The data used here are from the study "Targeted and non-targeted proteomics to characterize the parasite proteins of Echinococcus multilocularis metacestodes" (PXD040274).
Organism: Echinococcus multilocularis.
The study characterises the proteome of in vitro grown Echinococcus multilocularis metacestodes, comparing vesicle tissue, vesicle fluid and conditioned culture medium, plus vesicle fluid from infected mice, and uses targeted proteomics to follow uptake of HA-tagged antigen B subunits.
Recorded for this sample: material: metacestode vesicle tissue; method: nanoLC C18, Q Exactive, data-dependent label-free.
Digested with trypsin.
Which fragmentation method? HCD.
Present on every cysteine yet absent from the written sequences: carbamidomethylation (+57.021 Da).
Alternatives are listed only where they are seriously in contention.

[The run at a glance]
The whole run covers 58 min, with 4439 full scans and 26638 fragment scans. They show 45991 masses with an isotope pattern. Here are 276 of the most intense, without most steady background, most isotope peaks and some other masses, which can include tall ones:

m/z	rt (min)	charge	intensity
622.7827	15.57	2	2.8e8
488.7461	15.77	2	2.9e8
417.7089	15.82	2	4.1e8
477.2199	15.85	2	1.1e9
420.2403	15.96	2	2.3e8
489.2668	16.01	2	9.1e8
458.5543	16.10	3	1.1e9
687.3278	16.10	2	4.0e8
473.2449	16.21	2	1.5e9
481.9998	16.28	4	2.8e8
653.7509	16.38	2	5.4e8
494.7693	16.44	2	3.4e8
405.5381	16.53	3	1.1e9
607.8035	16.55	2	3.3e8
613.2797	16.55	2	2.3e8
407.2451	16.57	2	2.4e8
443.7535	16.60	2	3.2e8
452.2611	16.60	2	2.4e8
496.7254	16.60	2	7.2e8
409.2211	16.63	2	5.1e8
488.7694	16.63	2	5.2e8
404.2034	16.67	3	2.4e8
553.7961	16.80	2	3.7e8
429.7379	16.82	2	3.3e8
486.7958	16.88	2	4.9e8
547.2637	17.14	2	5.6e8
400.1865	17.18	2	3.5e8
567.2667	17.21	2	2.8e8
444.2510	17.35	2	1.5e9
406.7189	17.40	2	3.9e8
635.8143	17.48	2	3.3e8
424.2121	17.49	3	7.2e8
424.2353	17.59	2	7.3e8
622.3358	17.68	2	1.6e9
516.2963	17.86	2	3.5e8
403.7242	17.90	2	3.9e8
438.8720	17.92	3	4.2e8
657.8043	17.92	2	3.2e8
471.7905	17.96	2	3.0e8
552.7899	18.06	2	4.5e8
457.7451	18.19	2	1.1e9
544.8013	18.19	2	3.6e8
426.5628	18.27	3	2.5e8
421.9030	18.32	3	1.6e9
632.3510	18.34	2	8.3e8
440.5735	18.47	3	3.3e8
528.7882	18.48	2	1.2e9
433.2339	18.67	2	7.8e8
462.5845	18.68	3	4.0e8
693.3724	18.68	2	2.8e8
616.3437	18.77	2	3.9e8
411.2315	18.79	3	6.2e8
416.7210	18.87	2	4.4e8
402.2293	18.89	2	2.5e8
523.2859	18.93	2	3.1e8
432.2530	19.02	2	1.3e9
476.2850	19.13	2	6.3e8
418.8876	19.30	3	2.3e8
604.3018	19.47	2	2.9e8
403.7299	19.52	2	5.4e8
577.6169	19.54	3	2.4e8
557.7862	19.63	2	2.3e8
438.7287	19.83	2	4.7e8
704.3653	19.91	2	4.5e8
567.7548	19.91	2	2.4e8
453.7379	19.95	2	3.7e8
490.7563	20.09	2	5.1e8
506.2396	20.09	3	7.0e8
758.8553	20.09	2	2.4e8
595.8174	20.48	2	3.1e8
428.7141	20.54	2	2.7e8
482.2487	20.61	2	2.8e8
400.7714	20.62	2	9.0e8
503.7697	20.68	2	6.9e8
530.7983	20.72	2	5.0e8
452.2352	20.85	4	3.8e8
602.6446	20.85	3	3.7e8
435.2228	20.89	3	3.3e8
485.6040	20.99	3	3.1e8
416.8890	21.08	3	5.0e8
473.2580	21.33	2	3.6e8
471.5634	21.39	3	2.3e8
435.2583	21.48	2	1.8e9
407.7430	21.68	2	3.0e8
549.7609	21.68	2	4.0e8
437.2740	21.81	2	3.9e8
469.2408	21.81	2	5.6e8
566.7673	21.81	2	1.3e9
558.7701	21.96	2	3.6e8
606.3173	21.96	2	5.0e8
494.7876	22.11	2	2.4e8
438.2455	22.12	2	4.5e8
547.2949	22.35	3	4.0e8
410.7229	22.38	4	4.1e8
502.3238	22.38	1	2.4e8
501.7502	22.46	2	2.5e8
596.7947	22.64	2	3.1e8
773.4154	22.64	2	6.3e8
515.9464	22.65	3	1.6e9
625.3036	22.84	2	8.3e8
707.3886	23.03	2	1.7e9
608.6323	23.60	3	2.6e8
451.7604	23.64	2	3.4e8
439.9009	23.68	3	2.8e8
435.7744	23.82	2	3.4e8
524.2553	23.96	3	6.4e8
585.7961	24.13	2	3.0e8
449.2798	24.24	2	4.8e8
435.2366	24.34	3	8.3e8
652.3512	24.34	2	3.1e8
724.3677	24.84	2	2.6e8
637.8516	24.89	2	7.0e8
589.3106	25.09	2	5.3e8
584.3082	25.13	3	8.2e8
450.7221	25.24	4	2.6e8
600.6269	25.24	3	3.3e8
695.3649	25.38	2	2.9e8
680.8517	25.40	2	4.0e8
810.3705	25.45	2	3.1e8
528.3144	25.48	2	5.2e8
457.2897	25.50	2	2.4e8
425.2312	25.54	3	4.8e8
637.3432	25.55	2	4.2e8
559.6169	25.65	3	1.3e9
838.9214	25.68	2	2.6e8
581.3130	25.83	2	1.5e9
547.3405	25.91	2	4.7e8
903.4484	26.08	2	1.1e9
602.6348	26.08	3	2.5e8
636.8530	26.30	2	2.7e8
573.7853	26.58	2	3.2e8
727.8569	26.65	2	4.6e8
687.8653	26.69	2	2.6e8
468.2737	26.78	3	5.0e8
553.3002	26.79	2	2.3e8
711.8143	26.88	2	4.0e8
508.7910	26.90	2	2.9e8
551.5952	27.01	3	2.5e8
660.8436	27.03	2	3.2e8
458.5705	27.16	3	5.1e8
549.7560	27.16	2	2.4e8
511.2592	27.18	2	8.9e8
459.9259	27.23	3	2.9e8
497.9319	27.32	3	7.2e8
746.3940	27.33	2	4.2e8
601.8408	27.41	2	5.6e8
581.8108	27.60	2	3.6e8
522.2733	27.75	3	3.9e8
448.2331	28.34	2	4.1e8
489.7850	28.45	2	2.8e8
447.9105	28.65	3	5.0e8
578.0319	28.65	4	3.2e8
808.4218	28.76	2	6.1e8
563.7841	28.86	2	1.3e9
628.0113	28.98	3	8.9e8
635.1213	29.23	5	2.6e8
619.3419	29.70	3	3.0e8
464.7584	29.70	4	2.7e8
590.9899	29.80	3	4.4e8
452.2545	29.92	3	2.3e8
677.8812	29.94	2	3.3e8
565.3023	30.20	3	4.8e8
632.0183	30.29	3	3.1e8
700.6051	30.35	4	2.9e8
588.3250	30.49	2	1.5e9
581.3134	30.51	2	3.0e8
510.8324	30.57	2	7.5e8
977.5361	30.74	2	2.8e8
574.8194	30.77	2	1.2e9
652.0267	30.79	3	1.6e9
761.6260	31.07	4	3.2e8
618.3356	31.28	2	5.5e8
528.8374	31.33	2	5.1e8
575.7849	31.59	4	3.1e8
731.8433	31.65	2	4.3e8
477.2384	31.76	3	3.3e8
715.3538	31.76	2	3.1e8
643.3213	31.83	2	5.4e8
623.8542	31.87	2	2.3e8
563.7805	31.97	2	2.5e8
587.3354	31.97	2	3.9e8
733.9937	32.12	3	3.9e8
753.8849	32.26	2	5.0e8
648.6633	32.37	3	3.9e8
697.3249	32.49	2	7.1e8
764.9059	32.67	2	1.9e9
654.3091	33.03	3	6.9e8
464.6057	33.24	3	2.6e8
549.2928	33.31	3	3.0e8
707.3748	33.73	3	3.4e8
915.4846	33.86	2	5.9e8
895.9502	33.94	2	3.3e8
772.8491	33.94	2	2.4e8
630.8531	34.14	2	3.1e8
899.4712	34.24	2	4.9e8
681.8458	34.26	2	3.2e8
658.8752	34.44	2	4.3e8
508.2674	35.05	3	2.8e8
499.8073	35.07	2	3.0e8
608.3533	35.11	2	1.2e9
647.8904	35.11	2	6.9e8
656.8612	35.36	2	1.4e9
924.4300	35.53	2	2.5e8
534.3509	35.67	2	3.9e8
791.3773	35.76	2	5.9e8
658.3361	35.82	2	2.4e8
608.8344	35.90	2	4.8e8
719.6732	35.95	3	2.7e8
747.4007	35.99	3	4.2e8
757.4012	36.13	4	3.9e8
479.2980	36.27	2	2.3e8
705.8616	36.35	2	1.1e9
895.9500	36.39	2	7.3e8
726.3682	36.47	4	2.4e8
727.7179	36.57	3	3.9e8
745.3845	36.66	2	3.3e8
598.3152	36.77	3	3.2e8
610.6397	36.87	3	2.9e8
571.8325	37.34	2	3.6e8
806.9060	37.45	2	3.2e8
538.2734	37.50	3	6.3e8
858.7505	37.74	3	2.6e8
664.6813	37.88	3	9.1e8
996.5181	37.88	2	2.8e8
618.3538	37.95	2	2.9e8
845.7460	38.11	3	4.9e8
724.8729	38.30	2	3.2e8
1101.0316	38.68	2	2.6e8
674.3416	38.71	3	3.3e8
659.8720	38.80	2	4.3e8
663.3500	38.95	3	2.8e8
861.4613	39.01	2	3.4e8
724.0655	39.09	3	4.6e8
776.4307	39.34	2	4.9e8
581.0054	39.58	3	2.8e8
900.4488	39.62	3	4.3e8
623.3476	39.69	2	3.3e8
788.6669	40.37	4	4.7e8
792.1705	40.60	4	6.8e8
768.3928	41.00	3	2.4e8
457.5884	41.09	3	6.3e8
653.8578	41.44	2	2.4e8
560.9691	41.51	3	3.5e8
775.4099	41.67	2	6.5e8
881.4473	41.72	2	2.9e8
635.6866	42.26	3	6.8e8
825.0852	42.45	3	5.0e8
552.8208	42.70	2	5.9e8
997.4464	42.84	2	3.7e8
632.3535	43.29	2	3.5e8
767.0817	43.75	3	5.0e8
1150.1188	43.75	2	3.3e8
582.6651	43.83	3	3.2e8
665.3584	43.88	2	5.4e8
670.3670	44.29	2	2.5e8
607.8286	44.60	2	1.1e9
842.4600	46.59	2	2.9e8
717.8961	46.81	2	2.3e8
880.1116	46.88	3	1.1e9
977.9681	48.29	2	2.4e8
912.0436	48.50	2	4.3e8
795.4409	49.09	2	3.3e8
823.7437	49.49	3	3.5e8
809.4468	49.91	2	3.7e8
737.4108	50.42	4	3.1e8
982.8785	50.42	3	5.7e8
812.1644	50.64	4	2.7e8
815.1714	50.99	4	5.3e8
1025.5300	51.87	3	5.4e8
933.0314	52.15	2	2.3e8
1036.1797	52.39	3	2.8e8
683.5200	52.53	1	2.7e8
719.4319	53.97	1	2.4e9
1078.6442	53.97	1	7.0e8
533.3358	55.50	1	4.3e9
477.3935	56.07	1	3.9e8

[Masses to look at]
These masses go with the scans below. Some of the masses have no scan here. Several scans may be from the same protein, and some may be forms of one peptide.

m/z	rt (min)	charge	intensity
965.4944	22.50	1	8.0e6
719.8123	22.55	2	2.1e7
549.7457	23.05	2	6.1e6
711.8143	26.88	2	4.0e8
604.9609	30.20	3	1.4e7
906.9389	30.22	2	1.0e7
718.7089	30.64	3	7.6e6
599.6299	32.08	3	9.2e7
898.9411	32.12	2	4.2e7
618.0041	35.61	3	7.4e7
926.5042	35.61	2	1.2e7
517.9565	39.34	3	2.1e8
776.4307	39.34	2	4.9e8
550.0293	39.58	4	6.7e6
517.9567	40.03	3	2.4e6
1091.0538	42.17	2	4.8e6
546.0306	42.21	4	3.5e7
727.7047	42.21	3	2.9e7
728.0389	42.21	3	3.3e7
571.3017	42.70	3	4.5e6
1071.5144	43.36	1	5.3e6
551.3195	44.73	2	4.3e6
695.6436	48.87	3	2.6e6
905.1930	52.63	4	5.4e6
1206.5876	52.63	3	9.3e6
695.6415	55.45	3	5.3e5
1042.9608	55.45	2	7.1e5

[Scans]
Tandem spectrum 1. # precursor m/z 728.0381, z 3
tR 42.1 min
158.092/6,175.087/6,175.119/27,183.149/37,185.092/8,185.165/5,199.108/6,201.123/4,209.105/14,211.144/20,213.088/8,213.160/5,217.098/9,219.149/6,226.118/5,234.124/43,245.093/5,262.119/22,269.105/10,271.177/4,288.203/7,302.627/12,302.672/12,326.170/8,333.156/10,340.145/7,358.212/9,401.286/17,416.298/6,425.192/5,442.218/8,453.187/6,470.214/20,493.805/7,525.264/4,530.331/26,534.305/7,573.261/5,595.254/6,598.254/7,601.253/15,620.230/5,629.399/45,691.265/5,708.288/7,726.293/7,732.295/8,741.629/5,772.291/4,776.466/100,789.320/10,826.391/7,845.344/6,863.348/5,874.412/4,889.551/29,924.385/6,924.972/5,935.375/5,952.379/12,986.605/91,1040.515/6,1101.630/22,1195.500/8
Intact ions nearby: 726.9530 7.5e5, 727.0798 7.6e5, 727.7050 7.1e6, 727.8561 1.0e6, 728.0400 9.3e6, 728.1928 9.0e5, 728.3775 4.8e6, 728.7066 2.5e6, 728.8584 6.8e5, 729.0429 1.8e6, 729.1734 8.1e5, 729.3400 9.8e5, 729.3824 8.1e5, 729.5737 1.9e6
Proposed sequence: NFAHMMGYKDPLFVELLR at M+1
Certainty: confident
From: Citrate synthase (EmuJ_001028500, A0A068YK77)
Annotation: y1-NH3 = 158.092; y1 = 175.119; int. PL-CO = 183.149; int. DP-CO = 185.092; int. AH = 209.105; int. PL = 211.144; int. DP = 213.088; a2 = 234.124; b2-NH3 = 245.093; b2 = 262.119; int. HM = 269.105; y2-NH3 = 271.177; y2 = 288.203; int. DPL = 326.170; b3 = 333.156; int. AHM = 340.145; int. PLF = 358.212; y3 = 401.286; a4 = 442.218; b4-NH3 = 453.187; b4 = 470.214; y8 2+ = 493.805; y4 = 530.331; a5 = 573.261; b10 2+ = 598.254; b5 = 601.253; y5 = 629.399; b6 = 732.295; b7-NH3 = 772.291; y6 = 776.466; b7 = 789.320; b14 2+ = 826.391; y7 = 889.551; a8 = 924.385; y15 2+ = 924.972; b8 = 952.379; y8 = 986.605; y9 = 1101.630; b10 = 1195.500

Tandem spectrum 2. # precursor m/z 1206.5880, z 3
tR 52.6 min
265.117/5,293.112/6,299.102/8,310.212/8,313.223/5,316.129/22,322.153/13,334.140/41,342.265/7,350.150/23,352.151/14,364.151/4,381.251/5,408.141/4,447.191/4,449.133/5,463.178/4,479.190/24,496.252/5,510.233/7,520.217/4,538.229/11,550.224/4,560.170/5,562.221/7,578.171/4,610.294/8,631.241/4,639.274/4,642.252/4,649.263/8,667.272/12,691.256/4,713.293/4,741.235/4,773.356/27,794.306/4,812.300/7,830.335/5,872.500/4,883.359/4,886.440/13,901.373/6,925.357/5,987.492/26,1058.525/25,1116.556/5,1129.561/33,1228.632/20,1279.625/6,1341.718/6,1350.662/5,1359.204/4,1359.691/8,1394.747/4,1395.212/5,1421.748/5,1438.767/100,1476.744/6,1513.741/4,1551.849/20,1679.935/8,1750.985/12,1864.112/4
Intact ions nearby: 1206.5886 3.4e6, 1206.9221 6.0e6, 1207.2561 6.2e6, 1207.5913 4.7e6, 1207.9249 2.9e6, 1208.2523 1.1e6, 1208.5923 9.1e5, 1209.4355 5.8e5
Proposed sequence: STYWEYAYEDSMDLIAKLPIVAATIYNSSFR
Certainty: confident
From: Citrate synthase (EmuJ_001028500, A0A068YK77)
Annotation: int. TY = 265.117; int. EY = 293.112; int. PIV = 310.212; int. IAK = 313.223; int. WE = 316.129; int. YW-CO = 322.153; b3-H2O = 334.140; int. YW = 350.150; b3 = 352.151; int. EYA = 364.151; int. PIVA = 381.251; int. YED = 408.141; int. SMDL = 447.191; int. DSMD = 449.133; int. YWE = 479.190; y4 = 496.252; a4 = 510.233; b4-H2O = 520.217; b4 = 538.229; y5 = 610.294; a5 = 639.274; int. YWEY = 642.252; b5-H2O = 649.263; b5 = 667.272; y6 = 773.356; b6 = 830.335; b7-H2O = 883.359; y7 = 886.440; b7 = 901.373; y8 = 987.492; y9 = 1058.525; y10 = 1129.561; y11 = 1228.632; y12 = 1341.718; y24 2+ = 1359.204; y13-NH3 = 1421.748; y13 = 1438.767; y14 = 1551.849; y15 = 1679.935; y16 = 1750.985

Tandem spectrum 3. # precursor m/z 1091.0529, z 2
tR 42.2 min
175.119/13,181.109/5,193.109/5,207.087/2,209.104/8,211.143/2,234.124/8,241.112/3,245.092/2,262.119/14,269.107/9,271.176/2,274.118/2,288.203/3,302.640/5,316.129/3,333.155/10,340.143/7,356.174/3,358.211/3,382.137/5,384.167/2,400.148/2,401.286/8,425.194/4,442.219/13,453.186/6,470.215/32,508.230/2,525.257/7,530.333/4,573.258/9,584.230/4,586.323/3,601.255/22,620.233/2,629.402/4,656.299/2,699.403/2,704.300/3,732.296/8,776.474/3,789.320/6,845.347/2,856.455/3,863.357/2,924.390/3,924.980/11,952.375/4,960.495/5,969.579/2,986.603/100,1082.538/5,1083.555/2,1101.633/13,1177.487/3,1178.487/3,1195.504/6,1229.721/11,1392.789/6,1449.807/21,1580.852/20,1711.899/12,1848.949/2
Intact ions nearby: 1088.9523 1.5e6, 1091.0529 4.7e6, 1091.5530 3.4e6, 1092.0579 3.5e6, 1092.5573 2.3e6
Proposed sequence: NFAHMMGYKDPLFVELLR
Certainty: confident
From: Citrate synthase (EmuJ_001028500, A0A068YK77)
Annotation: y1 = 175.119; int. AH-CO = 181.109; int. AH = 209.104; int. PL = 211.143; a2 = 234.124; int. HM-CO = 241.112; b2-NH3 = 245.092; b2 = 262.119; int. HM = 269.107; y2-NH3 = 271.176; y2 = 288.203; b3-NH3 = 316.129; b3 = 333.155; int. AHM = 340.143; int. FAH = 356.174; int. PLF = 358.211; int. HMM = 400.148; y3 = 401.286; a4 = 442.219; b4-NH3 = 453.186; b4 = 470.215; y4 = 530.333; a5 = 573.258; b5-NH3 = 584.230; int. PLFVE = 586.323; b5 = 601.255; y5 = 629.402; a6 = 704.300; b6 = 732.296; y6 = 776.474; b7 = 789.320; y14 2+ = 856.455; a8 = 924.390; y15 2+ = 924.980; b8 = 952.375; y16 2+ = 960.495; y8-NH3 = 969.579; y8 = 986.603; precursor-NH3 2+ = 1082.538; y9 = 1101.633; b10-H2O = 1177.487; b10-NH3 = 1178.487; b10 = 1195.504; y10 = 1229.721; y11 = 1392.789; y12 = 1449.807; y13 = 1580.852; y14 = 1711.899; y15 = 1848.949

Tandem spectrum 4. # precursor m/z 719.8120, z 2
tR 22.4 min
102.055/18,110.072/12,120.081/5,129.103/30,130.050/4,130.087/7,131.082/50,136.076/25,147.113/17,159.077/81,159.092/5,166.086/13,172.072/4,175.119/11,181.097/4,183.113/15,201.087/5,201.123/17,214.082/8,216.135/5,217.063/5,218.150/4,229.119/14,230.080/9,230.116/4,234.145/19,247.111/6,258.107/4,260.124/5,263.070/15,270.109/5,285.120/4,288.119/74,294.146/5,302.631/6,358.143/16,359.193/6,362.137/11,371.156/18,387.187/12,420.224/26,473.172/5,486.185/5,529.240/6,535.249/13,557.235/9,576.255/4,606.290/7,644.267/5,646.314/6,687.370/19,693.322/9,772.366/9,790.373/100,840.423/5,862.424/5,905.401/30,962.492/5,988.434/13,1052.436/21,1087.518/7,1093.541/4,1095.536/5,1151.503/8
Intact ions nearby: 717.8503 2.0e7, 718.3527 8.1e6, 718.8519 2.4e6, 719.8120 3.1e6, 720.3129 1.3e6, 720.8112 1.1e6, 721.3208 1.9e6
Proposed sequence: SAEVM(ox)DPSADWSK
Certainty: confident
From: Citrate synthase (EmuJ_001028500, A0A068YK77)
Annotation: imm. E = 102.055; y1-H2O = 129.103; y1-NH3 = 130.087; a2 = 131.082; y1 = 147.113; b2 = 159.077; imm. W = 159.092; int. AE = 201.087; int. EV-CO = 201.123; y2-H2O = 216.135; int. EV = 229.119; y2 = 234.145; int. VM(ox) = 247.111; a3 = 260.124; int. M(ox)D = 263.070; b3-H2O = 270.109; b3 = 288.119; a4 = 359.193; int. VM(ox)D = 362.137; int. DPSA = 371.156; b4 = 387.187; y3 = 420.224; y4 = 535.249; int. PSADW = 557.235; y10 2+ = 576.255; y5 = 606.290; int. PSADWS = 644.267; y6 = 693.322; y7-H2O = 772.366; y7 = 790.373; y8 = 905.401; y9-CH4SO = 988.434; y9 = 1052.436; y10 = 1151.503

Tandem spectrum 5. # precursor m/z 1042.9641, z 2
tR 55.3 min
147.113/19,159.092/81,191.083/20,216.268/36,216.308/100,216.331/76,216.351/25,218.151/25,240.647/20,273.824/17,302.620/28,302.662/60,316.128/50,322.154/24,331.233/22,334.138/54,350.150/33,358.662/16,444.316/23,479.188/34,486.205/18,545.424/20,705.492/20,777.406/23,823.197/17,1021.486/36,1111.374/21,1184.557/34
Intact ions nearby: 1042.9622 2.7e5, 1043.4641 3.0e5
Proposed sequence: STYWEYAYEDSMDLIAK
Certainty: fairly confident
From: Citrate synthase (EmuJ_001028500, A0A068YK77)
Annotation: y1 = 147.113; imm. W = 159.092; y2 = 218.151; y3 = 331.233; b3-H2O = 334.138; y4 = 444.316; int. YWE = 479.188; y7 = 777.406; y9 = 1021.486; y10 = 1184.557

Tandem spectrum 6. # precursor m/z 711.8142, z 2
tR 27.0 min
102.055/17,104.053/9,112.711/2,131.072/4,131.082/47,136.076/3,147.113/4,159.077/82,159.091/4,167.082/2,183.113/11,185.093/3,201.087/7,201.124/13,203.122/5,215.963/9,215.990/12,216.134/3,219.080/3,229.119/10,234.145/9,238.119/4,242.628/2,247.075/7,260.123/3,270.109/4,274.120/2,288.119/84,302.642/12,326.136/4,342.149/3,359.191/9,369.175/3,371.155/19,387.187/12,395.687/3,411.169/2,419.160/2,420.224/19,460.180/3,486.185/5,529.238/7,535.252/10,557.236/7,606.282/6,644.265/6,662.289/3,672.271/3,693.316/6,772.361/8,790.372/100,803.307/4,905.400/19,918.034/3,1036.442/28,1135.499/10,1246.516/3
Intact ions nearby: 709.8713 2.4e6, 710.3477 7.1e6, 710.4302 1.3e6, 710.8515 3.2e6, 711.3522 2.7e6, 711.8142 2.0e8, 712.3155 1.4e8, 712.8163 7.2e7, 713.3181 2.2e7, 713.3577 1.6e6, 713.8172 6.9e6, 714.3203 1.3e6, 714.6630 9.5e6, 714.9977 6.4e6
Against scan 4, the neutral mass is about 16.00 Da lighter. The peaks in common include that scan's b4, y1, y2, y3, y4, y6, y7 and y8. Moved by the same mass: scan 4's y9 to 1036.442, y10 to 1135.499.
Proposed sequence: SAEVMDPSADWSK
Certainty: confident
From: Citrate synthase (EmuJ_001028500, A0A068YK77)
Annotation: imm. E = 102.055; imm. M = 104.053; a2 = 131.082; y1 = 147.113; b2 = 159.077; imm. W = 159.091; int. PS-H2O = 167.082; int. PS = 185.093; int. AE = 201.087; int. EV-CO = 201.124; y2-H2O = 216.134; int. MD-CO = 219.080; int. EV = 229.119; y2 = 234.145; int. MD = 247.075; a3 = 260.123; b3-H2O = 270.109; int. WS = 274.120; b3 = 288.119; a4 = 359.191; b4-H2O = 369.175; int. DPSA = 371.155; b4 = 387.187; y7 2+ = 395.687; y3 = 420.224; int. SADW = 460.180; y4 = 535.252; int. PSADW = 557.236; int. PSADWS = 644.265; y6 = 693.316; y7-H2O = 772.361; y7 = 790.372; y8 = 905.400; y9 = 1036.442; y10 = 1135.499

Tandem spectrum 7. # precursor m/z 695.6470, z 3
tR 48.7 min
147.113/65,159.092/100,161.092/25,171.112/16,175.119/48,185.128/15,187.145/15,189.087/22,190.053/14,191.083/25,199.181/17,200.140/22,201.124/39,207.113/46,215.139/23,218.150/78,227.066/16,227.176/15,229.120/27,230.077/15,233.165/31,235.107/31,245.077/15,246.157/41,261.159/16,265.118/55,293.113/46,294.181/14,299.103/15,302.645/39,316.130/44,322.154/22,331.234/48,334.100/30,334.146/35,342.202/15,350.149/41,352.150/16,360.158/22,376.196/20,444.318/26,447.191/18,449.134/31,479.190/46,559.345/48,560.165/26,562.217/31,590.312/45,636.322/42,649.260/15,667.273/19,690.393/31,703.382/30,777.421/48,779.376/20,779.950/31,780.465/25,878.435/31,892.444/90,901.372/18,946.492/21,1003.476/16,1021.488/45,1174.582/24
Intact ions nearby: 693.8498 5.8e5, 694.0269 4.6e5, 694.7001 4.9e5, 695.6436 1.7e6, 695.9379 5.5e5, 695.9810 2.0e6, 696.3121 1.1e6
The same neutral mass as scan 5, at another charge, but 7 min earlier. Recurring here: scan 5's y1, y2, y3, y4, y7 and y9.
Proposed sequence: STYWEYAYEDSMDLIAK
Certainty: confident
From: Citrate synthase (EmuJ_001028500, A0A068YK77)
Annotation: y1 = 147.113; imm. W = 159.092; a2 = 161.092; b2 = 189.087; y2-H2O = 200.140; y2-NH3 = 201.124; y2 = 218.150; y3 = 331.234; int. DLI = 342.202; b3 = 352.150; int. MDL = 360.158; y4 = 444.318; int. SMDL = 447.191; int. DSMD = 449.134; int. YWE = 479.190; y5 = 559.345; b5-H2O = 649.260; b5 = 667.273; y7 = 777.421; y8 = 892.444; b7 = 901.372; y9-H2O = 1003.476; y9 = 1021.488

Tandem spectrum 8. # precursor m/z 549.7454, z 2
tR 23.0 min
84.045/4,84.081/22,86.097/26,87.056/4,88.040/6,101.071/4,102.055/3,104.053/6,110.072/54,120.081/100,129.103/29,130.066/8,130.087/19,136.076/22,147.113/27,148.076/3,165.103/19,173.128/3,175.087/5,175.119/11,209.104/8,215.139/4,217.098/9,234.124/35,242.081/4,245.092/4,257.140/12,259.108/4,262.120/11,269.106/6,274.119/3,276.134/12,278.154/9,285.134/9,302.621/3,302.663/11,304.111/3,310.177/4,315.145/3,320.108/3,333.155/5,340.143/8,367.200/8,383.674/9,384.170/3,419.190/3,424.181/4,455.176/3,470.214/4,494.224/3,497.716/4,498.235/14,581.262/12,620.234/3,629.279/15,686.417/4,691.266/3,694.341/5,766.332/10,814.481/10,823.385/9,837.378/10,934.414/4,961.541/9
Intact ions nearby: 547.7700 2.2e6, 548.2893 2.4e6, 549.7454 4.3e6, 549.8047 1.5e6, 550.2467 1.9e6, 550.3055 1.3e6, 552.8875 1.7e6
Against scan 3, the neutral mass is about 1082.61 Da lighter. Shared peaks include that scan's b2, b3 and b4. Shifted by that mass, divided by the ion's charge: scan 3's y11 to 310.177 (y2 here), y12 to 367.200 (y3 here), y13 to 498.235 (y4 here), y14 to 629.279 (y5 here), y14 2+ to 315.145 (y5 2+ here).
Proposed sequence: NFAHMMGYK
Certainty: confident
From: Citrate synthase (EmuJ_001028500, A0A068YK77)
Annotation: imm. K-NH3 = 84.081; a1 = 87.056; imm. M = 104.053; imm. H = 110.072; imm. F = 120.081; y1-H2O = 129.103; y1-NH3 = 130.087; imm. Y = 136.076; y1 = 147.113; int. AH = 209.104; a2 = 234.124; b2-NH3 = 245.092; b2 = 262.120; int. HM = 269.106; y2 = 310.177; y5 2+ = 315.145; int. MMG = 320.108; b3 = 333.155; int. AHM = 340.143; y3 = 367.200; y6 2+ = 383.674; y7 2+ = 419.190; b4 = 470.214; y4 = 498.235; y5 = 629.279; y6 = 766.332; y7 = 837.378

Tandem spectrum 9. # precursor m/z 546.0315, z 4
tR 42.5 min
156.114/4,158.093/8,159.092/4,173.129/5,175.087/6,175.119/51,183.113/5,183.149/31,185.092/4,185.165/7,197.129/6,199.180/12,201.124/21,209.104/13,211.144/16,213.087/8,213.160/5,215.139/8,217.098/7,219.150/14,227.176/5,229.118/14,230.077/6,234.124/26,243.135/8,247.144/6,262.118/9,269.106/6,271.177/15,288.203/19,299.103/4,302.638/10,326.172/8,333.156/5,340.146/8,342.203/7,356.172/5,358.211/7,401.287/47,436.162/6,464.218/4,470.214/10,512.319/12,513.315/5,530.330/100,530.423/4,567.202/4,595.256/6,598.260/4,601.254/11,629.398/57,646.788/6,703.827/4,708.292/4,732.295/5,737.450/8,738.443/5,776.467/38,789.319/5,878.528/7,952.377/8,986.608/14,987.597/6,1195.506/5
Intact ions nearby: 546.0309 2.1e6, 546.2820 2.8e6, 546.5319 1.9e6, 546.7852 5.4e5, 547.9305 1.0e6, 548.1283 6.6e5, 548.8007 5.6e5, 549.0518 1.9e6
Same neutral mass as scan 3, at another charge and at about the same time. Shared peaks include that scan's b10, y1, y2, y3, y4, y5, y6 and y8.
Proposed sequence: NFAHMMGYKDPLFVELLR
Certainty: confident
From: Citrate synthase (EmuJ_001028500, A0A068YK77)
Annotation: y1-NH3 = 158.093; y1 = 175.119; int. PL-CO = 183.149; int. DP-CO = 185.092; int. LL-CO = 199.180; int. VE-CO = 201.124; int. AH = 209.104; int. PL = 211.144; int. DP = 213.087; int. EL-CO = 215.139; int. FV-CO = 219.150; int. LL = 227.176; int. VE = 229.118; a2 = 234.124; int. EL = 243.135; int. FV = 247.144; b2 = 262.118; int. HM = 269.106; y2-NH3 = 271.177; y2 = 288.203; int. DPL = 326.172; b3 = 333.156; int. AHM = 340.146; int. VEL = 342.203; int. FAH = 356.172; int. PLF = 358.211; y3 = 401.287; int. GYKD = 464.218; b4 = 470.214; y4-H2O = 512.319; y4 = 530.330; b10 2+ = 598.260; b5 = 601.254; y5 = 629.398; b11 2+ = 646.788; b6 = 732.295; y6 = 776.467; b7 = 789.319; b8 = 952.377; y8 = 986.608; b10 = 1195.506

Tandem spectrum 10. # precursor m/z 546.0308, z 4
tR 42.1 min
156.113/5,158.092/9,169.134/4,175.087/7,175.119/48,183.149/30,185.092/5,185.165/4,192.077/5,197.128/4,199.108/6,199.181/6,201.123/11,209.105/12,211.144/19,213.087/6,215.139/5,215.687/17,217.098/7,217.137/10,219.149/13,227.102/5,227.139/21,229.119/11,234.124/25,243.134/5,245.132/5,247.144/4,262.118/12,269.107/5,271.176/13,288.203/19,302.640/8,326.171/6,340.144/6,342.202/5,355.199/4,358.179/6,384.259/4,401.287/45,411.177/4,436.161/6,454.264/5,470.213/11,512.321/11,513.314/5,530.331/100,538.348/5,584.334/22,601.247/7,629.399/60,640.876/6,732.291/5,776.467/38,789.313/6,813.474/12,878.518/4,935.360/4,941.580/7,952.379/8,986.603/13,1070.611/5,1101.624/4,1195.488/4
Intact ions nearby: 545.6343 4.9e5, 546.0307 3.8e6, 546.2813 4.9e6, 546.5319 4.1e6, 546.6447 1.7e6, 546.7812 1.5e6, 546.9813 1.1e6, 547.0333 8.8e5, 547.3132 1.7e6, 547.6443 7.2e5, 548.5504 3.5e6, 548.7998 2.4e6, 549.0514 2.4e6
The same precursor as scan 9 and at about the same time. The peaks in common include scan 9's b10, y1, y2, y3, y4, y5, y6 and y8.
Proposed sequence: NFAHMMGYKDPLFVELLR
Certainty: confident
From: Citrate synthase (EmuJ_001028500, A0A068YK77)
Annotation: y1-NH3 = 158.092; y1 = 175.119; int. PL-CO = 183.149; int. DP-CO = 185.092; int. VE-CO = 201.123; int. AH = 209.105; int. PL = 211.144; int. DP = 213.087; int. EL-CO = 215.139; int. FV-CO = 219.149; int. VE = 229.119; a2 = 234.124; int. EL = 243.134; int. FV = 247.144; b2 = 262.118; int. HM = 269.107; y2-NH3 = 271.176; y2 = 288.203; int. DPL = 326.171; int. AHM = 340.144; int. VEL = 342.202; y3-NH3 = 384.259; y3 = 401.287; int. KDPL = 454.264; b4 = 470.213; y4-H2O = 512.321; y4 = 530.331; b5 = 601.247; y5 = 629.399; b6 = 732.291; y6 = 776.467; b7 = 789.313; b8-NH3 = 935.360; b8 = 952.379; y8 = 986.603; y9 = 1101.624; b10 = 1195.488

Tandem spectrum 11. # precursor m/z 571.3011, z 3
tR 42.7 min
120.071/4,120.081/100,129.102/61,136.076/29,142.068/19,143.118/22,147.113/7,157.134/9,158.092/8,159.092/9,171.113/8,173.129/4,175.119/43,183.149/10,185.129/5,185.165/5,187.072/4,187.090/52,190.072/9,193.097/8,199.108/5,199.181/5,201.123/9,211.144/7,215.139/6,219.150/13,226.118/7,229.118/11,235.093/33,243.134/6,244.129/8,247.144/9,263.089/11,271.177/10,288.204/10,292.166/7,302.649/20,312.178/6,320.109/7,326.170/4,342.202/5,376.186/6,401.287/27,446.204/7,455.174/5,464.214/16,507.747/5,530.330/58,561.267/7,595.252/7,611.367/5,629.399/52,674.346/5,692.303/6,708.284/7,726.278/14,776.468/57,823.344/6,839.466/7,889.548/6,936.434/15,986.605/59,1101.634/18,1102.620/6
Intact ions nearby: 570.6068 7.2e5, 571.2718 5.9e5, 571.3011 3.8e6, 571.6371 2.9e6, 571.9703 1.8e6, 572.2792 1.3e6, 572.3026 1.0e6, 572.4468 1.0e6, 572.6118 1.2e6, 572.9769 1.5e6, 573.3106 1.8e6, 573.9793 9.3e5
Against scan 3, this peptide measures about 469.21 Da lighter. Recurring here: that scan's y1, y2, y3, y4, y5, y6, y8 and y9. Moved by the same mass: that scan's b6 to 263.089 (b2 here), b7 to 320.109 (b3 here).
Proposed sequence: MMGYKDPLFVELLR
Certainty: confident
From: Citrate synthase (EmuJ_001028500, A0A068YK77)
Annotation: imm. F = 120.081; imm. Y = 136.076; y1-NH3 = 158.092; y1 = 175.119; int. PL-CO = 183.149; int. VE-CO = 201.123; int. PL = 211.144; int. EL-CO = 215.139; int. FV-CO = 219.150; int. VE = 229.118; a2 = 235.093; int. EL = 243.134; int. KD = 244.129; int. FV = 247.144; b2 = 263.089; y2-NH3 = 271.177; y2 = 288.204; int. YK = 292.166; b3 = 320.109; int. DPL = 326.170; int. VEL = 342.202; int. FVE = 376.186; y3 = 401.287; int. GYKD = 464.214; y4 = 530.330; y5 = 629.399; b6-H2O = 708.284; y6 = 776.468; b7 = 823.344; y7 = 889.548; b8 = 936.434; y8 = 986.605; y9 = 1101.634

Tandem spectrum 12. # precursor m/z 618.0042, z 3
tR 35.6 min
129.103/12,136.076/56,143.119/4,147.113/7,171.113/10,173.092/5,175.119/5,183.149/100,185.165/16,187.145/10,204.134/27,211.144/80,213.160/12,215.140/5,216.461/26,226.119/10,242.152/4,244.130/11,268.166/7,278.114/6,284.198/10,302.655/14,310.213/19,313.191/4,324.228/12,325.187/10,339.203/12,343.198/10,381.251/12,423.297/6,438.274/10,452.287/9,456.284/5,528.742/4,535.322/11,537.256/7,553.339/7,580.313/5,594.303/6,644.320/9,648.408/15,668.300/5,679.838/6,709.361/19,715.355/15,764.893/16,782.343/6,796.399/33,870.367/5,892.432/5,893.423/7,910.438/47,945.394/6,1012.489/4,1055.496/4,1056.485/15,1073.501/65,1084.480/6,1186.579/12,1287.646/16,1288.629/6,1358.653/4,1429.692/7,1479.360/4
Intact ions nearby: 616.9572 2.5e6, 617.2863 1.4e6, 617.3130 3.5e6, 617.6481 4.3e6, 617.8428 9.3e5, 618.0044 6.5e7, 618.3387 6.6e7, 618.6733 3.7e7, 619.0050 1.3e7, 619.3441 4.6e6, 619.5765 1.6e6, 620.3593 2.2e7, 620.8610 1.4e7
Proposed sequence: LPIVAATIYNSSFRDGK
Certainty: confident
From: Citrate synthase (EmuJ_001028500, A0A068YK77)
Annotation: y1-H2O = 129.103; imm. Y = 136.076; int. VA-CO = 143.119; y1 = 147.113; int. VA = 171.113; int. AT = 173.092; a2 = 183.149; int. IV-CO = 185.165; int. TI-CO = 187.145; y2 = 204.134; b2 = 211.144; int. IV = 213.160; int. TI = 215.140; int. AAT-H2O = 226.119; int. VAA = 242.152; int. AAT = 244.130; int. YN = 278.114; int. IVA = 284.198; int. PIV = 310.213; b3 = 324.228; int. VAAT = 343.198; int. PIVA = 381.251; b4 = 423.297; int. PIVAA = 452.287; y9-NH3 2+ = 528.742; y9 2+ = 537.256; y11 2+ = 644.320; b7-H2O = 648.408; y12 2+ = 679.838; y6 = 709.361; y13 2+ = 715.355; y14 2+ = 764.893; y7 = 796.399; y8-H2O = 892.432; y8-NH3 = 893.423; y8 = 910.438; y9-H2O = 1055.496; y9-NH3 = 1056.485; y9 = 1073.501; y10 = 1186.579; y11 = 1287.646; y12 = 1358.653; y13 = 1429.692

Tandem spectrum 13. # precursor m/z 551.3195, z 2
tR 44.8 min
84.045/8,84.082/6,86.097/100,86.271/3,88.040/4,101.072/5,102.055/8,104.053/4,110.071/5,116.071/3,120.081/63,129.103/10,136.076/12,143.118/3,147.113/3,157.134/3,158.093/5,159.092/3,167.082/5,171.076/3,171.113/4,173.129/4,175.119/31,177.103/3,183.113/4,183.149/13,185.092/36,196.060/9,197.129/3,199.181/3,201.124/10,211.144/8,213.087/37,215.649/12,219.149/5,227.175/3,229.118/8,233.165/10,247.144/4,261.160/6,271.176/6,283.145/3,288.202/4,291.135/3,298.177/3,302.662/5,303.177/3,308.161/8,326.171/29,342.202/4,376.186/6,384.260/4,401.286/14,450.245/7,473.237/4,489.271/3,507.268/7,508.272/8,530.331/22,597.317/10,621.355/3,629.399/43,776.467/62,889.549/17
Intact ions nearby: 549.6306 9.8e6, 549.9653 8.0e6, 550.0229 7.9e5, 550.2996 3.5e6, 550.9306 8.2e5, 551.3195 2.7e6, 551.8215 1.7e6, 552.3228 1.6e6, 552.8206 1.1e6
Compared with scan 11, this peptide measures about 610.26 Da lighter. Shared peaks include scan 11's y1, y2, y3, y4, y5, y6 and y7. Shifted by that mass: scan 11's b7 to 213.087 (b2 here), b8 to 326.171 (b3 here).
Proposed sequence: DPLFVELLR
Certainty: confident
From: Citrate synthase (EmuJ_001028500, A0A068YK77)
Annotation: imm. E-H2O = 84.045; imm. L/I = 86.097; a1 = 88.040; imm. E = 102.055; imm. F = 120.081; y1-NH3 = 158.093; y1 = 175.119; int. PL-CO = 183.149; a2 = 185.092; int. LL-CO = 199.181; int. VE-CO = 201.124; int. PL = 211.144; b2 = 213.087; int. FV-CO = 219.149; int. LL = 227.175; int. VE = 229.118; int. LF-CO = 233.165; int. FV = 247.144; int. LF = 261.160; y2-NH3 = 271.176; y2 = 288.202; a3 = 298.177; b3-H2O = 308.161; b3 = 326.171; int. VEL = 342.202; int. FVE = 376.186; y3-NH3 = 384.260; y3 = 401.286; b4 = 473.237; int. LFVE = 489.271; y4 = 530.331; y5 = 629.399; y6 = 776.467; y7 = 889.549

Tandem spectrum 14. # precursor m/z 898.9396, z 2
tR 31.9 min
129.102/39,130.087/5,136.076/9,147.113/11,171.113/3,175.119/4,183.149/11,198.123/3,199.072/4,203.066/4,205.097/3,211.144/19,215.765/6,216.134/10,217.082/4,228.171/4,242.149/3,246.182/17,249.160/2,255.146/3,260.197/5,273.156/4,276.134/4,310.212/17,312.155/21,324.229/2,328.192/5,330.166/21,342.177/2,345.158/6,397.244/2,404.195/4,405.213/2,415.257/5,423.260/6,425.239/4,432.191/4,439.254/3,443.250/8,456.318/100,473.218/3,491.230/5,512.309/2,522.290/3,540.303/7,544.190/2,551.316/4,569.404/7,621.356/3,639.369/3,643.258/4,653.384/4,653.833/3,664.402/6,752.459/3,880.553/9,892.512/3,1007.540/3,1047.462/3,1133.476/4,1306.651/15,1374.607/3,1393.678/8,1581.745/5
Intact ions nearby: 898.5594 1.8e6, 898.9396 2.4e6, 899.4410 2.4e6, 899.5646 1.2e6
Proposed sequence: SKGMSPSDDEVLQYIK
Certainty: confident
From: Citrate synthase (EmuJ_001028500, A0A068YK77)
Annotation: y1-H2O = 129.102; y1-NH3 = 130.087; imm. Y = 136.076; y1 = 147.113; b2-H2O = 198.123; b2 = 216.134; b3-H2O = 255.146; y2 = 260.197; b3 = 273.156; b4 = 404.195; int. LQY = 405.213; y3 = 423.260; b5-H2O = 473.218; b5 = 491.230; int. PSDDE = 544.190; y4 = 551.316; int. PSDDEV = 643.258; y11 2+ = 653.833; y5 = 664.402; y7 = 892.512; y8 = 1007.540; b11 = 1133.476; y11 = 1306.651; y12 = 1393.678; y14 = 1581.745

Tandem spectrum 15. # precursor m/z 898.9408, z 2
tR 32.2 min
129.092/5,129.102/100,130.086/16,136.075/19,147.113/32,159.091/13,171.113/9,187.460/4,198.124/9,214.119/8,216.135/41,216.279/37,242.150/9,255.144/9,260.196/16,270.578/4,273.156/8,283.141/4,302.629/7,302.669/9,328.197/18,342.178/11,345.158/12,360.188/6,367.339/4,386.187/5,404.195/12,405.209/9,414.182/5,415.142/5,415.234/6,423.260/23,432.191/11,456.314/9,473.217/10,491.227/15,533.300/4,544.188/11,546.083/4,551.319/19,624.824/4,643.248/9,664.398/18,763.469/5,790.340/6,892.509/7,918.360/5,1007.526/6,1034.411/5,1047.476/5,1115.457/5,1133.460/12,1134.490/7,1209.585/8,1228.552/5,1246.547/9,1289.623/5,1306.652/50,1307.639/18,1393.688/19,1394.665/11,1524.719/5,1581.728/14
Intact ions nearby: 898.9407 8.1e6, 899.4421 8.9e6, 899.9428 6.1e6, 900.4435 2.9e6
Same precursor as scan 14 and at about the same time. Shared peaks include scan 14's y3, y4, y5, y7, y8, y11, y12 and y14.
Proposed sequence: SKGMSPSDDEVLQYIK
Certainty: confident
From: Citrate synthase (EmuJ_001028500, A0A068YK77)
Annotation: y1-H2O = 129.102; y1-NH3 = 130.086; imm. Y = 136.075; y1 = 147.113; b2-H2O = 198.124; b2 = 216.135; int. LQ = 242.150; b3-H2O = 255.144; y2 = 260.196; b3 = 273.156; b4-H2O = 386.187; b4 = 404.195; int. LQY = 405.209; int. PSDD = 415.142; y3 = 423.260; b5-H2O = 473.217; b5 = 491.227; int. PSDDE = 544.188; y4 = 551.319; y5 = 664.398; y6 = 763.469; b8 = 790.340; y7 = 892.509; y8 = 1007.526; b10 = 1034.411; b11-H2O = 1115.457; b11 = 1133.460; y10 = 1209.585; b12-H2O = 1228.552; b12 = 1246.547; y11-NH3 = 1289.623; y11 = 1306.652; y12 = 1393.688; y13 = 1524.719; y14 = 1581.728

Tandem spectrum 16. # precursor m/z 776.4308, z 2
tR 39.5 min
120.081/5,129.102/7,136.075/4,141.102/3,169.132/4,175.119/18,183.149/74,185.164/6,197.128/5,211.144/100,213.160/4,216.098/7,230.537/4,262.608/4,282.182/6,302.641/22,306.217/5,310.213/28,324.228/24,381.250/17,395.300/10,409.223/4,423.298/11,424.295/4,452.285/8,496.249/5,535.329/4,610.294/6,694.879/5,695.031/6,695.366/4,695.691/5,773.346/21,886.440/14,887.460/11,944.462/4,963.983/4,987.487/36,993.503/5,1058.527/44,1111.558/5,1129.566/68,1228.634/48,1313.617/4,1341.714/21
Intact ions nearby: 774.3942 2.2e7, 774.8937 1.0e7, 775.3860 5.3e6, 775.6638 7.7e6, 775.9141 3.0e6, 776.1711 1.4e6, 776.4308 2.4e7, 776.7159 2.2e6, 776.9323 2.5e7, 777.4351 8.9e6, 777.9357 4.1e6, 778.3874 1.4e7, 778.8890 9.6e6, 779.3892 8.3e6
Against scan 12, this peptide measures about 300.14 Da lighter. Recurring here: scan 12's b2, b3 and b4. Moved by the same mass: that scan's y6 to 409.223 (y3 here), y7 to 496.249 (y4 here), y8 to 610.294 (y5 here), y10 to 886.440 (y7 here), y11 to 987.487 (y8 here).
Proposed sequence: LPIVAATIYNSSFR
Certainty: confident
From: Citrate synthase (EmuJ_001028500, A0A068YK77)
Annotation: imm. F = 120.081; imm. Y = 136.075; y1 = 175.119; a2 = 183.149; int. IV-CO = 185.164; b2 = 211.144; int. IV = 213.160; b3-H2O = 306.217; int. PIV = 310.213; b3 = 324.228; int. PIVA = 381.250; a4 = 395.300; y3 = 409.223; b4 = 423.298; int. PIVAA = 452.285; y4 = 496.249; y5 = 610.294; y7 = 886.440; y8 = 987.487; y9 = 1058.527; y10-H2O = 1111.558; y10 = 1129.566; y11 = 1228.634; y12 = 1341.714

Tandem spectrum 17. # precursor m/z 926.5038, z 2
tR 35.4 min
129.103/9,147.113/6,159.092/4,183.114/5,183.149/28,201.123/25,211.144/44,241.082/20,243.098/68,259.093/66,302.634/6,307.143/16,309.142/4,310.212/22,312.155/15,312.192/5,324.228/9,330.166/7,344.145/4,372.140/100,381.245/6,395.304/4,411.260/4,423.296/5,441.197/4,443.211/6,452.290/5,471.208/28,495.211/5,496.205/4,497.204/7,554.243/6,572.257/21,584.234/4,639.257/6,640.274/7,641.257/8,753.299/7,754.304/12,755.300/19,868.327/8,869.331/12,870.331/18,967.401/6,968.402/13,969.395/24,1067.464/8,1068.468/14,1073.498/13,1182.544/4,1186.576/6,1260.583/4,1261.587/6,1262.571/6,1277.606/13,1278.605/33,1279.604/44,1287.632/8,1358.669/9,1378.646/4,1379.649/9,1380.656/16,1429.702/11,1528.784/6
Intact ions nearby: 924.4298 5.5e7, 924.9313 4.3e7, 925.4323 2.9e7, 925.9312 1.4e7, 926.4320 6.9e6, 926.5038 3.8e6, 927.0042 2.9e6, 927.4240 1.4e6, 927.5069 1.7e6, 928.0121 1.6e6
The same neutral mass as scan 12, at another charge and at about the same time. The peaks in common include that scan's b3, b4, y1, y9, y10, y11, y12 and y13.
Proposed sequence: LPIVAATIYNSSFRDGK
Certainty: confident
From: Citrate synthase (EmuJ_001028500, A0A068YK77)
Annotation: y1-H2O = 129.103; y1 = 147.113; a2 = 183.149; b2 = 211.144; b3 = 324.228; a4 = 395.304; b4 = 423.296; y9 = 1073.498; y10 = 1186.576; y11 = 1287.632; y12 = 1358.669; y13 = 1429.702; y14 = 1528.784

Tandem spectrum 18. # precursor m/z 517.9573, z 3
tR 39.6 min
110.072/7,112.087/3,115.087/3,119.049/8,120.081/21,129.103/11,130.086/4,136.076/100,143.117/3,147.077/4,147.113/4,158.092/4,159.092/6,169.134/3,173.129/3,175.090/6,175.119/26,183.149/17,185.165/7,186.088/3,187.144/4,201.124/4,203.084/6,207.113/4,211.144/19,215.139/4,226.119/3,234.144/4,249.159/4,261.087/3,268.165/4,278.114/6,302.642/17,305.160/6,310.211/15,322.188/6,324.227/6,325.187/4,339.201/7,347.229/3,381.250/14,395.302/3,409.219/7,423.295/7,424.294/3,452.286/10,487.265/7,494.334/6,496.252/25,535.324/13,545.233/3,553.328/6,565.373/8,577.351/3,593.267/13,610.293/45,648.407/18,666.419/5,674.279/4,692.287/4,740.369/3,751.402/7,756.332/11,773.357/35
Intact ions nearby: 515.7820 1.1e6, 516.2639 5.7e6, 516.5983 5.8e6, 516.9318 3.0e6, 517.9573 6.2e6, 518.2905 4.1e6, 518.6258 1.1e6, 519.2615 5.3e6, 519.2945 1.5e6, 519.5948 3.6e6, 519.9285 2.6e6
The same neutral mass as scan 16, at another charge and at about the same time. The peaks in common include that scan's b2, b3, b4, y1, y3, y4 and y5.
Proposed sequence: LPIVAATIYNSSFR
Certainty: confident
From: Citrate synthase (EmuJ_001028500, A0A068YK77)
Annotation: imm. R-NH3 = 112.087; imm. F = 120.081; imm. Y = 136.076; y1-NH3 = 158.092; y1 = 175.119; a2 = 183.149; int. TI-CO = 187.144; b2 = 211.144; int. TI = 215.139; int. YN = 278.114; y2-NH3 = 305.160; int. PIV = 310.211; y2 = 322.188; b3 = 324.227; int. PIVA = 381.250; a4 = 395.302; y3 = 409.219; b4 = 423.295; int. PIVAA = 452.286; b5 = 494.334; y4 = 496.252; b6 = 565.373; y5-NH3 = 593.267; y5 = 610.293; b7-H2O = 648.407; b7 = 666.419; y6-NH3 = 756.332; y6 = 773.357

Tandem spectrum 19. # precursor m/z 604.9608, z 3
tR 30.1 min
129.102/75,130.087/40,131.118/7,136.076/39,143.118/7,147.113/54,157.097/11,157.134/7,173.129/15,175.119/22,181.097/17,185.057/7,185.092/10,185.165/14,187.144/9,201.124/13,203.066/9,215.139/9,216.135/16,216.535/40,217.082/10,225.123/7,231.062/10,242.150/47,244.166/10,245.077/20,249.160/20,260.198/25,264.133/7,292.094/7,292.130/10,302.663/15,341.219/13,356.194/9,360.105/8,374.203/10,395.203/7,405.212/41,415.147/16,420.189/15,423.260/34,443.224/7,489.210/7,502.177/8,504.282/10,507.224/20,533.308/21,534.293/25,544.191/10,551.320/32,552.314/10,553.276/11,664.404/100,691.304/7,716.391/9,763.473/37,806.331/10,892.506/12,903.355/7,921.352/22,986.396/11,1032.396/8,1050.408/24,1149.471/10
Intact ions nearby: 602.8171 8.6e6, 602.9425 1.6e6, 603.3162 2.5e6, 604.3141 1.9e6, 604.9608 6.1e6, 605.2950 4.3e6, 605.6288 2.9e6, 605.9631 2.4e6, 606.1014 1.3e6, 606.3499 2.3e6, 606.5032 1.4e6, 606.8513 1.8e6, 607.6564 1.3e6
Compared with scan 15, the neutral mass is about 15.99 Da heavier. Shared peaks include scan 15's b2, y1, y2, y3, y4, y5, y6 and y7. Shifted by that mass: scan 15's b4 to 420.189, b5 to 507.224, b8 to 806.331, b10 to 1050.408, b11 to 1149.471.
Proposed sequence: SKGM(ox)SPSDDEVLQYIK
Certainty: confident
From: Citrate synthase (EmuJ_001028500, A0A068YK77)
Annotation: y1-H2O = 129.102; y1-NH3 = 130.087; imm. Y = 136.076; y1 = 147.113; int. SP-CO = 157.097; int. SD-H2O = 185.057; int. SP = 185.092; int. SD = 203.066; b2 = 216.135; int. DE-CO = 217.082; int. DD = 231.062; int. LQ = 242.150; int. DE = 245.077; y2 = 260.198; int. QY-CO = 264.133; int. GM(ox)S = 292.094; int. QY = 292.130; int. VLQ = 341.219; b4-CH4SO = 356.194; int. DDE = 360.105; int. LQY = 405.212; int. PSDD = 415.147; b4 = 420.189; y3 = 423.260; b5-CH4SO = 443.224; b5-H2O = 489.210; y8 2+ = 504.282; b5 = 507.224; y4-H2O = 533.308; y4-NH3 = 534.293; int. PSDDE = 544.191; y4 = 551.320; y9-NH3 2+ = 553.276; y5 = 664.404; b7 = 691.304; y6 = 763.473; b8 = 806.331; y7 = 892.506; b9-H2O = 903.355; b9 = 921.352; b10-H2O = 1032.396; b10 = 1050.408; b11 = 1149.471

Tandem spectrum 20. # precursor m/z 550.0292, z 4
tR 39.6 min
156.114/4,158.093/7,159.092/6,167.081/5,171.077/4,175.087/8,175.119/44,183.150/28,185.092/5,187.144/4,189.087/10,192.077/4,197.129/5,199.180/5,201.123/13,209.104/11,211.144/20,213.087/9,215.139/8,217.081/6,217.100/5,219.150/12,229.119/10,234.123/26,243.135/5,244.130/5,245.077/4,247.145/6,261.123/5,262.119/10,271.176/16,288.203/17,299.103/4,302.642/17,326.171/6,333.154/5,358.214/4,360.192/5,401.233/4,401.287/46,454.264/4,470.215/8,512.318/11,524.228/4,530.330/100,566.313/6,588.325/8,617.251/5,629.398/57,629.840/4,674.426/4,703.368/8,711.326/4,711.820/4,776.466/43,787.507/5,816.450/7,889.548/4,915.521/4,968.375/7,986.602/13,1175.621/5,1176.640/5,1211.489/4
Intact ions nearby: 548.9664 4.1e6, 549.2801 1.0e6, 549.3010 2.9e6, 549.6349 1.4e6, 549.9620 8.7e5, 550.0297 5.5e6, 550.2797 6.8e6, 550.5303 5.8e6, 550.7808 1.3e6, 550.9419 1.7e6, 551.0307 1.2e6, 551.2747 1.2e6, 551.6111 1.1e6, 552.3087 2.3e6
Against scan 9, the neutral mass is about 15.99 Da heavier. Shared peaks include that scan's b4, y1, y2, y3, y4, y5, y6 and y8. Moved by the same mass: that scan's b5 to 617.251, b8 to 968.375, b10 to 1211.489.
Proposed sequence: NFAHM(ox)MGYKDPLFVELLR
Certainty: fairly confident
Other contenders: NFAHMM(ox)GYKDPLFVELLR [doubtful]
From: Citrate synthase (EmuJ_001028500, A0A068YK77)
Annotation, assuming the first: y1-NH3 = 158.093; y1 = 175.119; int. PL-CO = 183.150; int. DP-CO = 185.092; int. VE-CO = 201.123; int. AH = 209.104; int. PL = 211.144; int. DP = 213.087; int. EL-CO = 215.139; int. FV-CO = 219.150; int. VE = 229.119; a2 = 234.123; int. EL = 243.135; int. KD = 244.130; int. FV = 247.145; b2 = 262.119; y2-NH3 = 271.176; y2 = 288.203; int. DPL = 326.171; b3 = 333.154; int. PLF = 358.214; y3 = 401.287; int. KDPL = 454.264; b4 = 470.215; y4-H2O = 512.318; y4 = 530.330; b5 = 617.251; y5 = 629.398; b12 2+ = 711.326; y6 = 776.466; y7 = 889.548; b8 = 968.375; y8 = 986.602; b10 = 1211.489

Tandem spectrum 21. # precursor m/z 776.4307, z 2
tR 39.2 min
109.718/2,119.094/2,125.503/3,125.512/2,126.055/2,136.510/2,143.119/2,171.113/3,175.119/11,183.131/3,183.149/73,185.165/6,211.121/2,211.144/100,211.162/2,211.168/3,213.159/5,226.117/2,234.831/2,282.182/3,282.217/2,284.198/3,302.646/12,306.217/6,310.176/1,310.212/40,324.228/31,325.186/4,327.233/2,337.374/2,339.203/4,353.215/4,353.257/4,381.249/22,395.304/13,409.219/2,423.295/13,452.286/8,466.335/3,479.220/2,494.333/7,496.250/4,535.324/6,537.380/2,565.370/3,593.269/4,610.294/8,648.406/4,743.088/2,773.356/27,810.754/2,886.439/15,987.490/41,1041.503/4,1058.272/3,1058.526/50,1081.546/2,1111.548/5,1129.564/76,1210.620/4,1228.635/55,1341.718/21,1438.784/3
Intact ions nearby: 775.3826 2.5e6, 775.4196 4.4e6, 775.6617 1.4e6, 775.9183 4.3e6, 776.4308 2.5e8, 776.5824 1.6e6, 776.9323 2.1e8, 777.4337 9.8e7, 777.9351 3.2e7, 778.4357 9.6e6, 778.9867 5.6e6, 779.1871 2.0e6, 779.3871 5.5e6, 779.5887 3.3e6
The same precursor as scan 16 and at about the same time. The peaks in common include scan 16's y4, y5, y7, y8, y9, y10, y11 and y12.
Proposed sequence: LPIVAATIYNSSFR
Certainty: confident
From: Citrate synthase (EmuJ_001028500, A0A068YK77)
Annotation: int. VA-CO = 143.119; int. VA = 171.113; y1 = 175.119; a2 = 183.149; int. IV-CO = 185.165; b2 = 211.144; int. IV = 213.159; int. IVA = 284.198; b3-H2O = 306.217; int. PIV = 310.212; b3 = 324.228; int. PIVA = 381.249; a4 = 395.304; y3 = 409.219; b4 = 423.295; int. PIVAA = 452.286; a5 = 466.335; y4-NH3 = 479.220; b5 = 494.333; y4 = 496.250; a6 = 537.380; b6 = 565.370; y5-NH3 = 593.269; y5 = 610.294; b7-H2O = 648.406; y6 = 773.356; y7 = 886.439; y8 = 987.490; y9-NH3 = 1041.503; y9 = 1058.526; y10-H2O = 1111.548; y10 = 1129.564; y11-H2O = 1210.620; y11 = 1228.635; y12 = 1341.718

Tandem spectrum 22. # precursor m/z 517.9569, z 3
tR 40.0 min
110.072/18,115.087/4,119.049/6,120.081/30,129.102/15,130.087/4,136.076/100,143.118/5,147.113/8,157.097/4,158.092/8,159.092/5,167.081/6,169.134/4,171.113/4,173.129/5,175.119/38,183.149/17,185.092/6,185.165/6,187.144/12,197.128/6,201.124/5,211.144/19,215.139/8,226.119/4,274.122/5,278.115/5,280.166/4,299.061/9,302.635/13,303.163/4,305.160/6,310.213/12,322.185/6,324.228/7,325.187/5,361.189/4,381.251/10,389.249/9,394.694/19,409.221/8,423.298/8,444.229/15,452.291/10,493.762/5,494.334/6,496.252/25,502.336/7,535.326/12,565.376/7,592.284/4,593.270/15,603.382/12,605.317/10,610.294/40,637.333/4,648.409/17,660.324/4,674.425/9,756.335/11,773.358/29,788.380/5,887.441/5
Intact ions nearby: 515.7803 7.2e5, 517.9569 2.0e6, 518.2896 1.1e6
Same precursor as scan 18 and at about the same time. Recurring here: scan 18's b5, b6, y1, y2, y3, y4, y5 and y6.
Proposed sequence: LPIVAATIYNSSFR
Certainty: confident
From: Citrate synthase (EmuJ_001028500, A0A068YK77)
Annotation: imm. F = 120.081; imm. Y = 136.076; int. VA-CO = 143.118; y1-NH3 = 158.092; int. VA = 171.113; y1 = 175.119; a2 = 183.149; int. TI-CO = 187.144; int. TI-H2O = 197.128; b2 = 211.144; int. TI = 215.139; int. YN = 278.115; y2-NH3 = 305.160; int. PIV = 310.213; y2 = 322.185; b3 = 324.228; int. PIVA = 381.251; y3 = 409.221; b4 = 423.298; int. PIVAA = 452.291; b5 = 494.334; y4 = 496.252; b6 = 565.376; y5-H2O = 592.284; y5-NH3 = 593.270; y5 = 610.294; b7-H2O = 648.409; y6-NH3 = 756.335; y6 = 773.358

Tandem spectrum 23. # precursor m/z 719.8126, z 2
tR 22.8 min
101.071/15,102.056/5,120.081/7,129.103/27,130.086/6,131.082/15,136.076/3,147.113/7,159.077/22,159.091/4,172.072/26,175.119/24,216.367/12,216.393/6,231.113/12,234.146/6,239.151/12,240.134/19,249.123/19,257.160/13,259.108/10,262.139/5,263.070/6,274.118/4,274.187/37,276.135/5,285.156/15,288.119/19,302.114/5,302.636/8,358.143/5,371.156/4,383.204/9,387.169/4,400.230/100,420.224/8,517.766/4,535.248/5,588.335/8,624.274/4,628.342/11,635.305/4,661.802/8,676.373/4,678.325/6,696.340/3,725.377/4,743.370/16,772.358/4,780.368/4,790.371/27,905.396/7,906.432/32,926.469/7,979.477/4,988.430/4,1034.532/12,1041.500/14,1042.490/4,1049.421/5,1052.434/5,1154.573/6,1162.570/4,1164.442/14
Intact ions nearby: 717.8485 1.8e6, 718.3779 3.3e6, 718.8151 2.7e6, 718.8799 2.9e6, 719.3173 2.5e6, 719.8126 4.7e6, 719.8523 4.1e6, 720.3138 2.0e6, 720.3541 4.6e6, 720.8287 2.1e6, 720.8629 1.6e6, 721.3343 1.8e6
The same precursor as scan 4 and at about the same time. The peaks in common include scan 4's b3, y1, y2, y3, y4, y7, y8 and y9.
Proposed sequence: SAEVM(ox)DPSADWSK
Certainty: confident
From: Citrate synthase (EmuJ_001028500, A0A068YK77)
Annotation: imm. E = 102.056; y1-H2O = 129.103; y1-NH3 = 130.086; a2 = 131.082; y1 = 147.113; b2 = 159.077; imm. W = 159.091; y2 = 234.146; b3 = 288.119; y3 = 420.224; y4 = 535.248; y7-H2O = 772.358; y7 = 790.371; y8 = 905.396; y9 = 1052.434
Another precursor seems to contribute: EFQKYDLDPQR [z=2] - y1 = 175.119; y3 = 400.230; y5 = 628.342; b5 = 696.340; y6 = 743.370; y7 = 906.432; y8 = 1034.532

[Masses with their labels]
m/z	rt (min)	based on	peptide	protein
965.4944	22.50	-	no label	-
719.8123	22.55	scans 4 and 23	SAEVM(ox)DPSADWSK	Citrate synthase (A0A068YK77)
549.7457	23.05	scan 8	NFAHMMGYK	Citrate synthase (A0A068YK77)
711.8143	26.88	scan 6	SAEVMDPSADWSK	Citrate synthase (A0A068YK77)
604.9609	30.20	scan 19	SKGM(ox)SPSDDEVLQYIK	Citrate synthase (A0A068YK77)
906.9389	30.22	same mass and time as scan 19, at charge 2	SKGM(ox)SPSDDEVLQYIK	Citrate synthase (A0A068YK77)
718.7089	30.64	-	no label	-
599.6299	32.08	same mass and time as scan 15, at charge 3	SKGMSPSDDEVLQYIK	Citrate synthase (A0A068YK77)
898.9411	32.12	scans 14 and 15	SKGMSPSDDEVLQYIK	Citrate synthase (A0A068YK77)
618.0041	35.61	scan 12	LPIVAATIYNSSFRDGK	Citrate synthase (A0A068YK77)
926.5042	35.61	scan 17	LPIVAATIYNSSFRDGK	Citrate synthase (A0A068YK77)
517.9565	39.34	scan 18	LPIVAATIYNSSFR	Citrate synthase (A0A068YK77)
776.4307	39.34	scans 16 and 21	LPIVAATIYNSSFR	Citrate synthase (A0A068YK77)
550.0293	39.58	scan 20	NFAHM(ox)MGYKDPLFVELLR (site uncertain)	Citrate synthase (A0A068YK77)
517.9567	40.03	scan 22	LPIVAATIYNSSFR	Citrate synthase (A0A068YK77)
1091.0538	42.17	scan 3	NFAHMMGYKDPLFVELLR	Citrate synthase (A0A068YK77)
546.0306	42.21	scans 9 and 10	NFAHMMGYKDPLFVELLR	Citrate synthase (A0A068YK77)
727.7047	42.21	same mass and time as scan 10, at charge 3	NFAHMMGYKDPLFVELLR	Citrate synthase (A0A068YK77)
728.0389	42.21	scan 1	NFAHMMGYKDPLFVELLR at M+1	Citrate synthase (A0A068YK77)
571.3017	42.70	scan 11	MMGYKDPLFVELLR	Citrate synthase (A0A068YK77)
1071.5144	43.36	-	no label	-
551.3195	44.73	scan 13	DPLFVELLR	Citrate synthase (A0A068YK77)
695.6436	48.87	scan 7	STYWEYAYEDSMDLIAK	Citrate synthase (A0A068YK77)
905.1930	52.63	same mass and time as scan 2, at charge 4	STYWEYAYEDSMDLIAKLPIVAATIYNSSFR	Citrate synthase (A0A068YK77)
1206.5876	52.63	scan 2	STYWEYAYEDSMDLIAKLPIVAATIYNSSFR	Citrate synthase (A0A068YK77)
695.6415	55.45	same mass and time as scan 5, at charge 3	STYWEYAYEDSMDLIAK	Citrate synthase (A0A068YK77)
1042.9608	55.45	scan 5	STYWEYAYEDSMDLIAK	Citrate synthase (A0A068YK77)

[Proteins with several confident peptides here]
- Scans 1, 2, 3, 4, 5, 6, 7, 8, 9, 10, 11, 12, 13, 14, 15, 16, 17, 18, 19, 20, 21, 22 and 23: 10 peptides of Citrate synthase (EmuJ_001028500, A0A068YK77). These scans cover residues 193-257 and 319-334 of its 465 residues.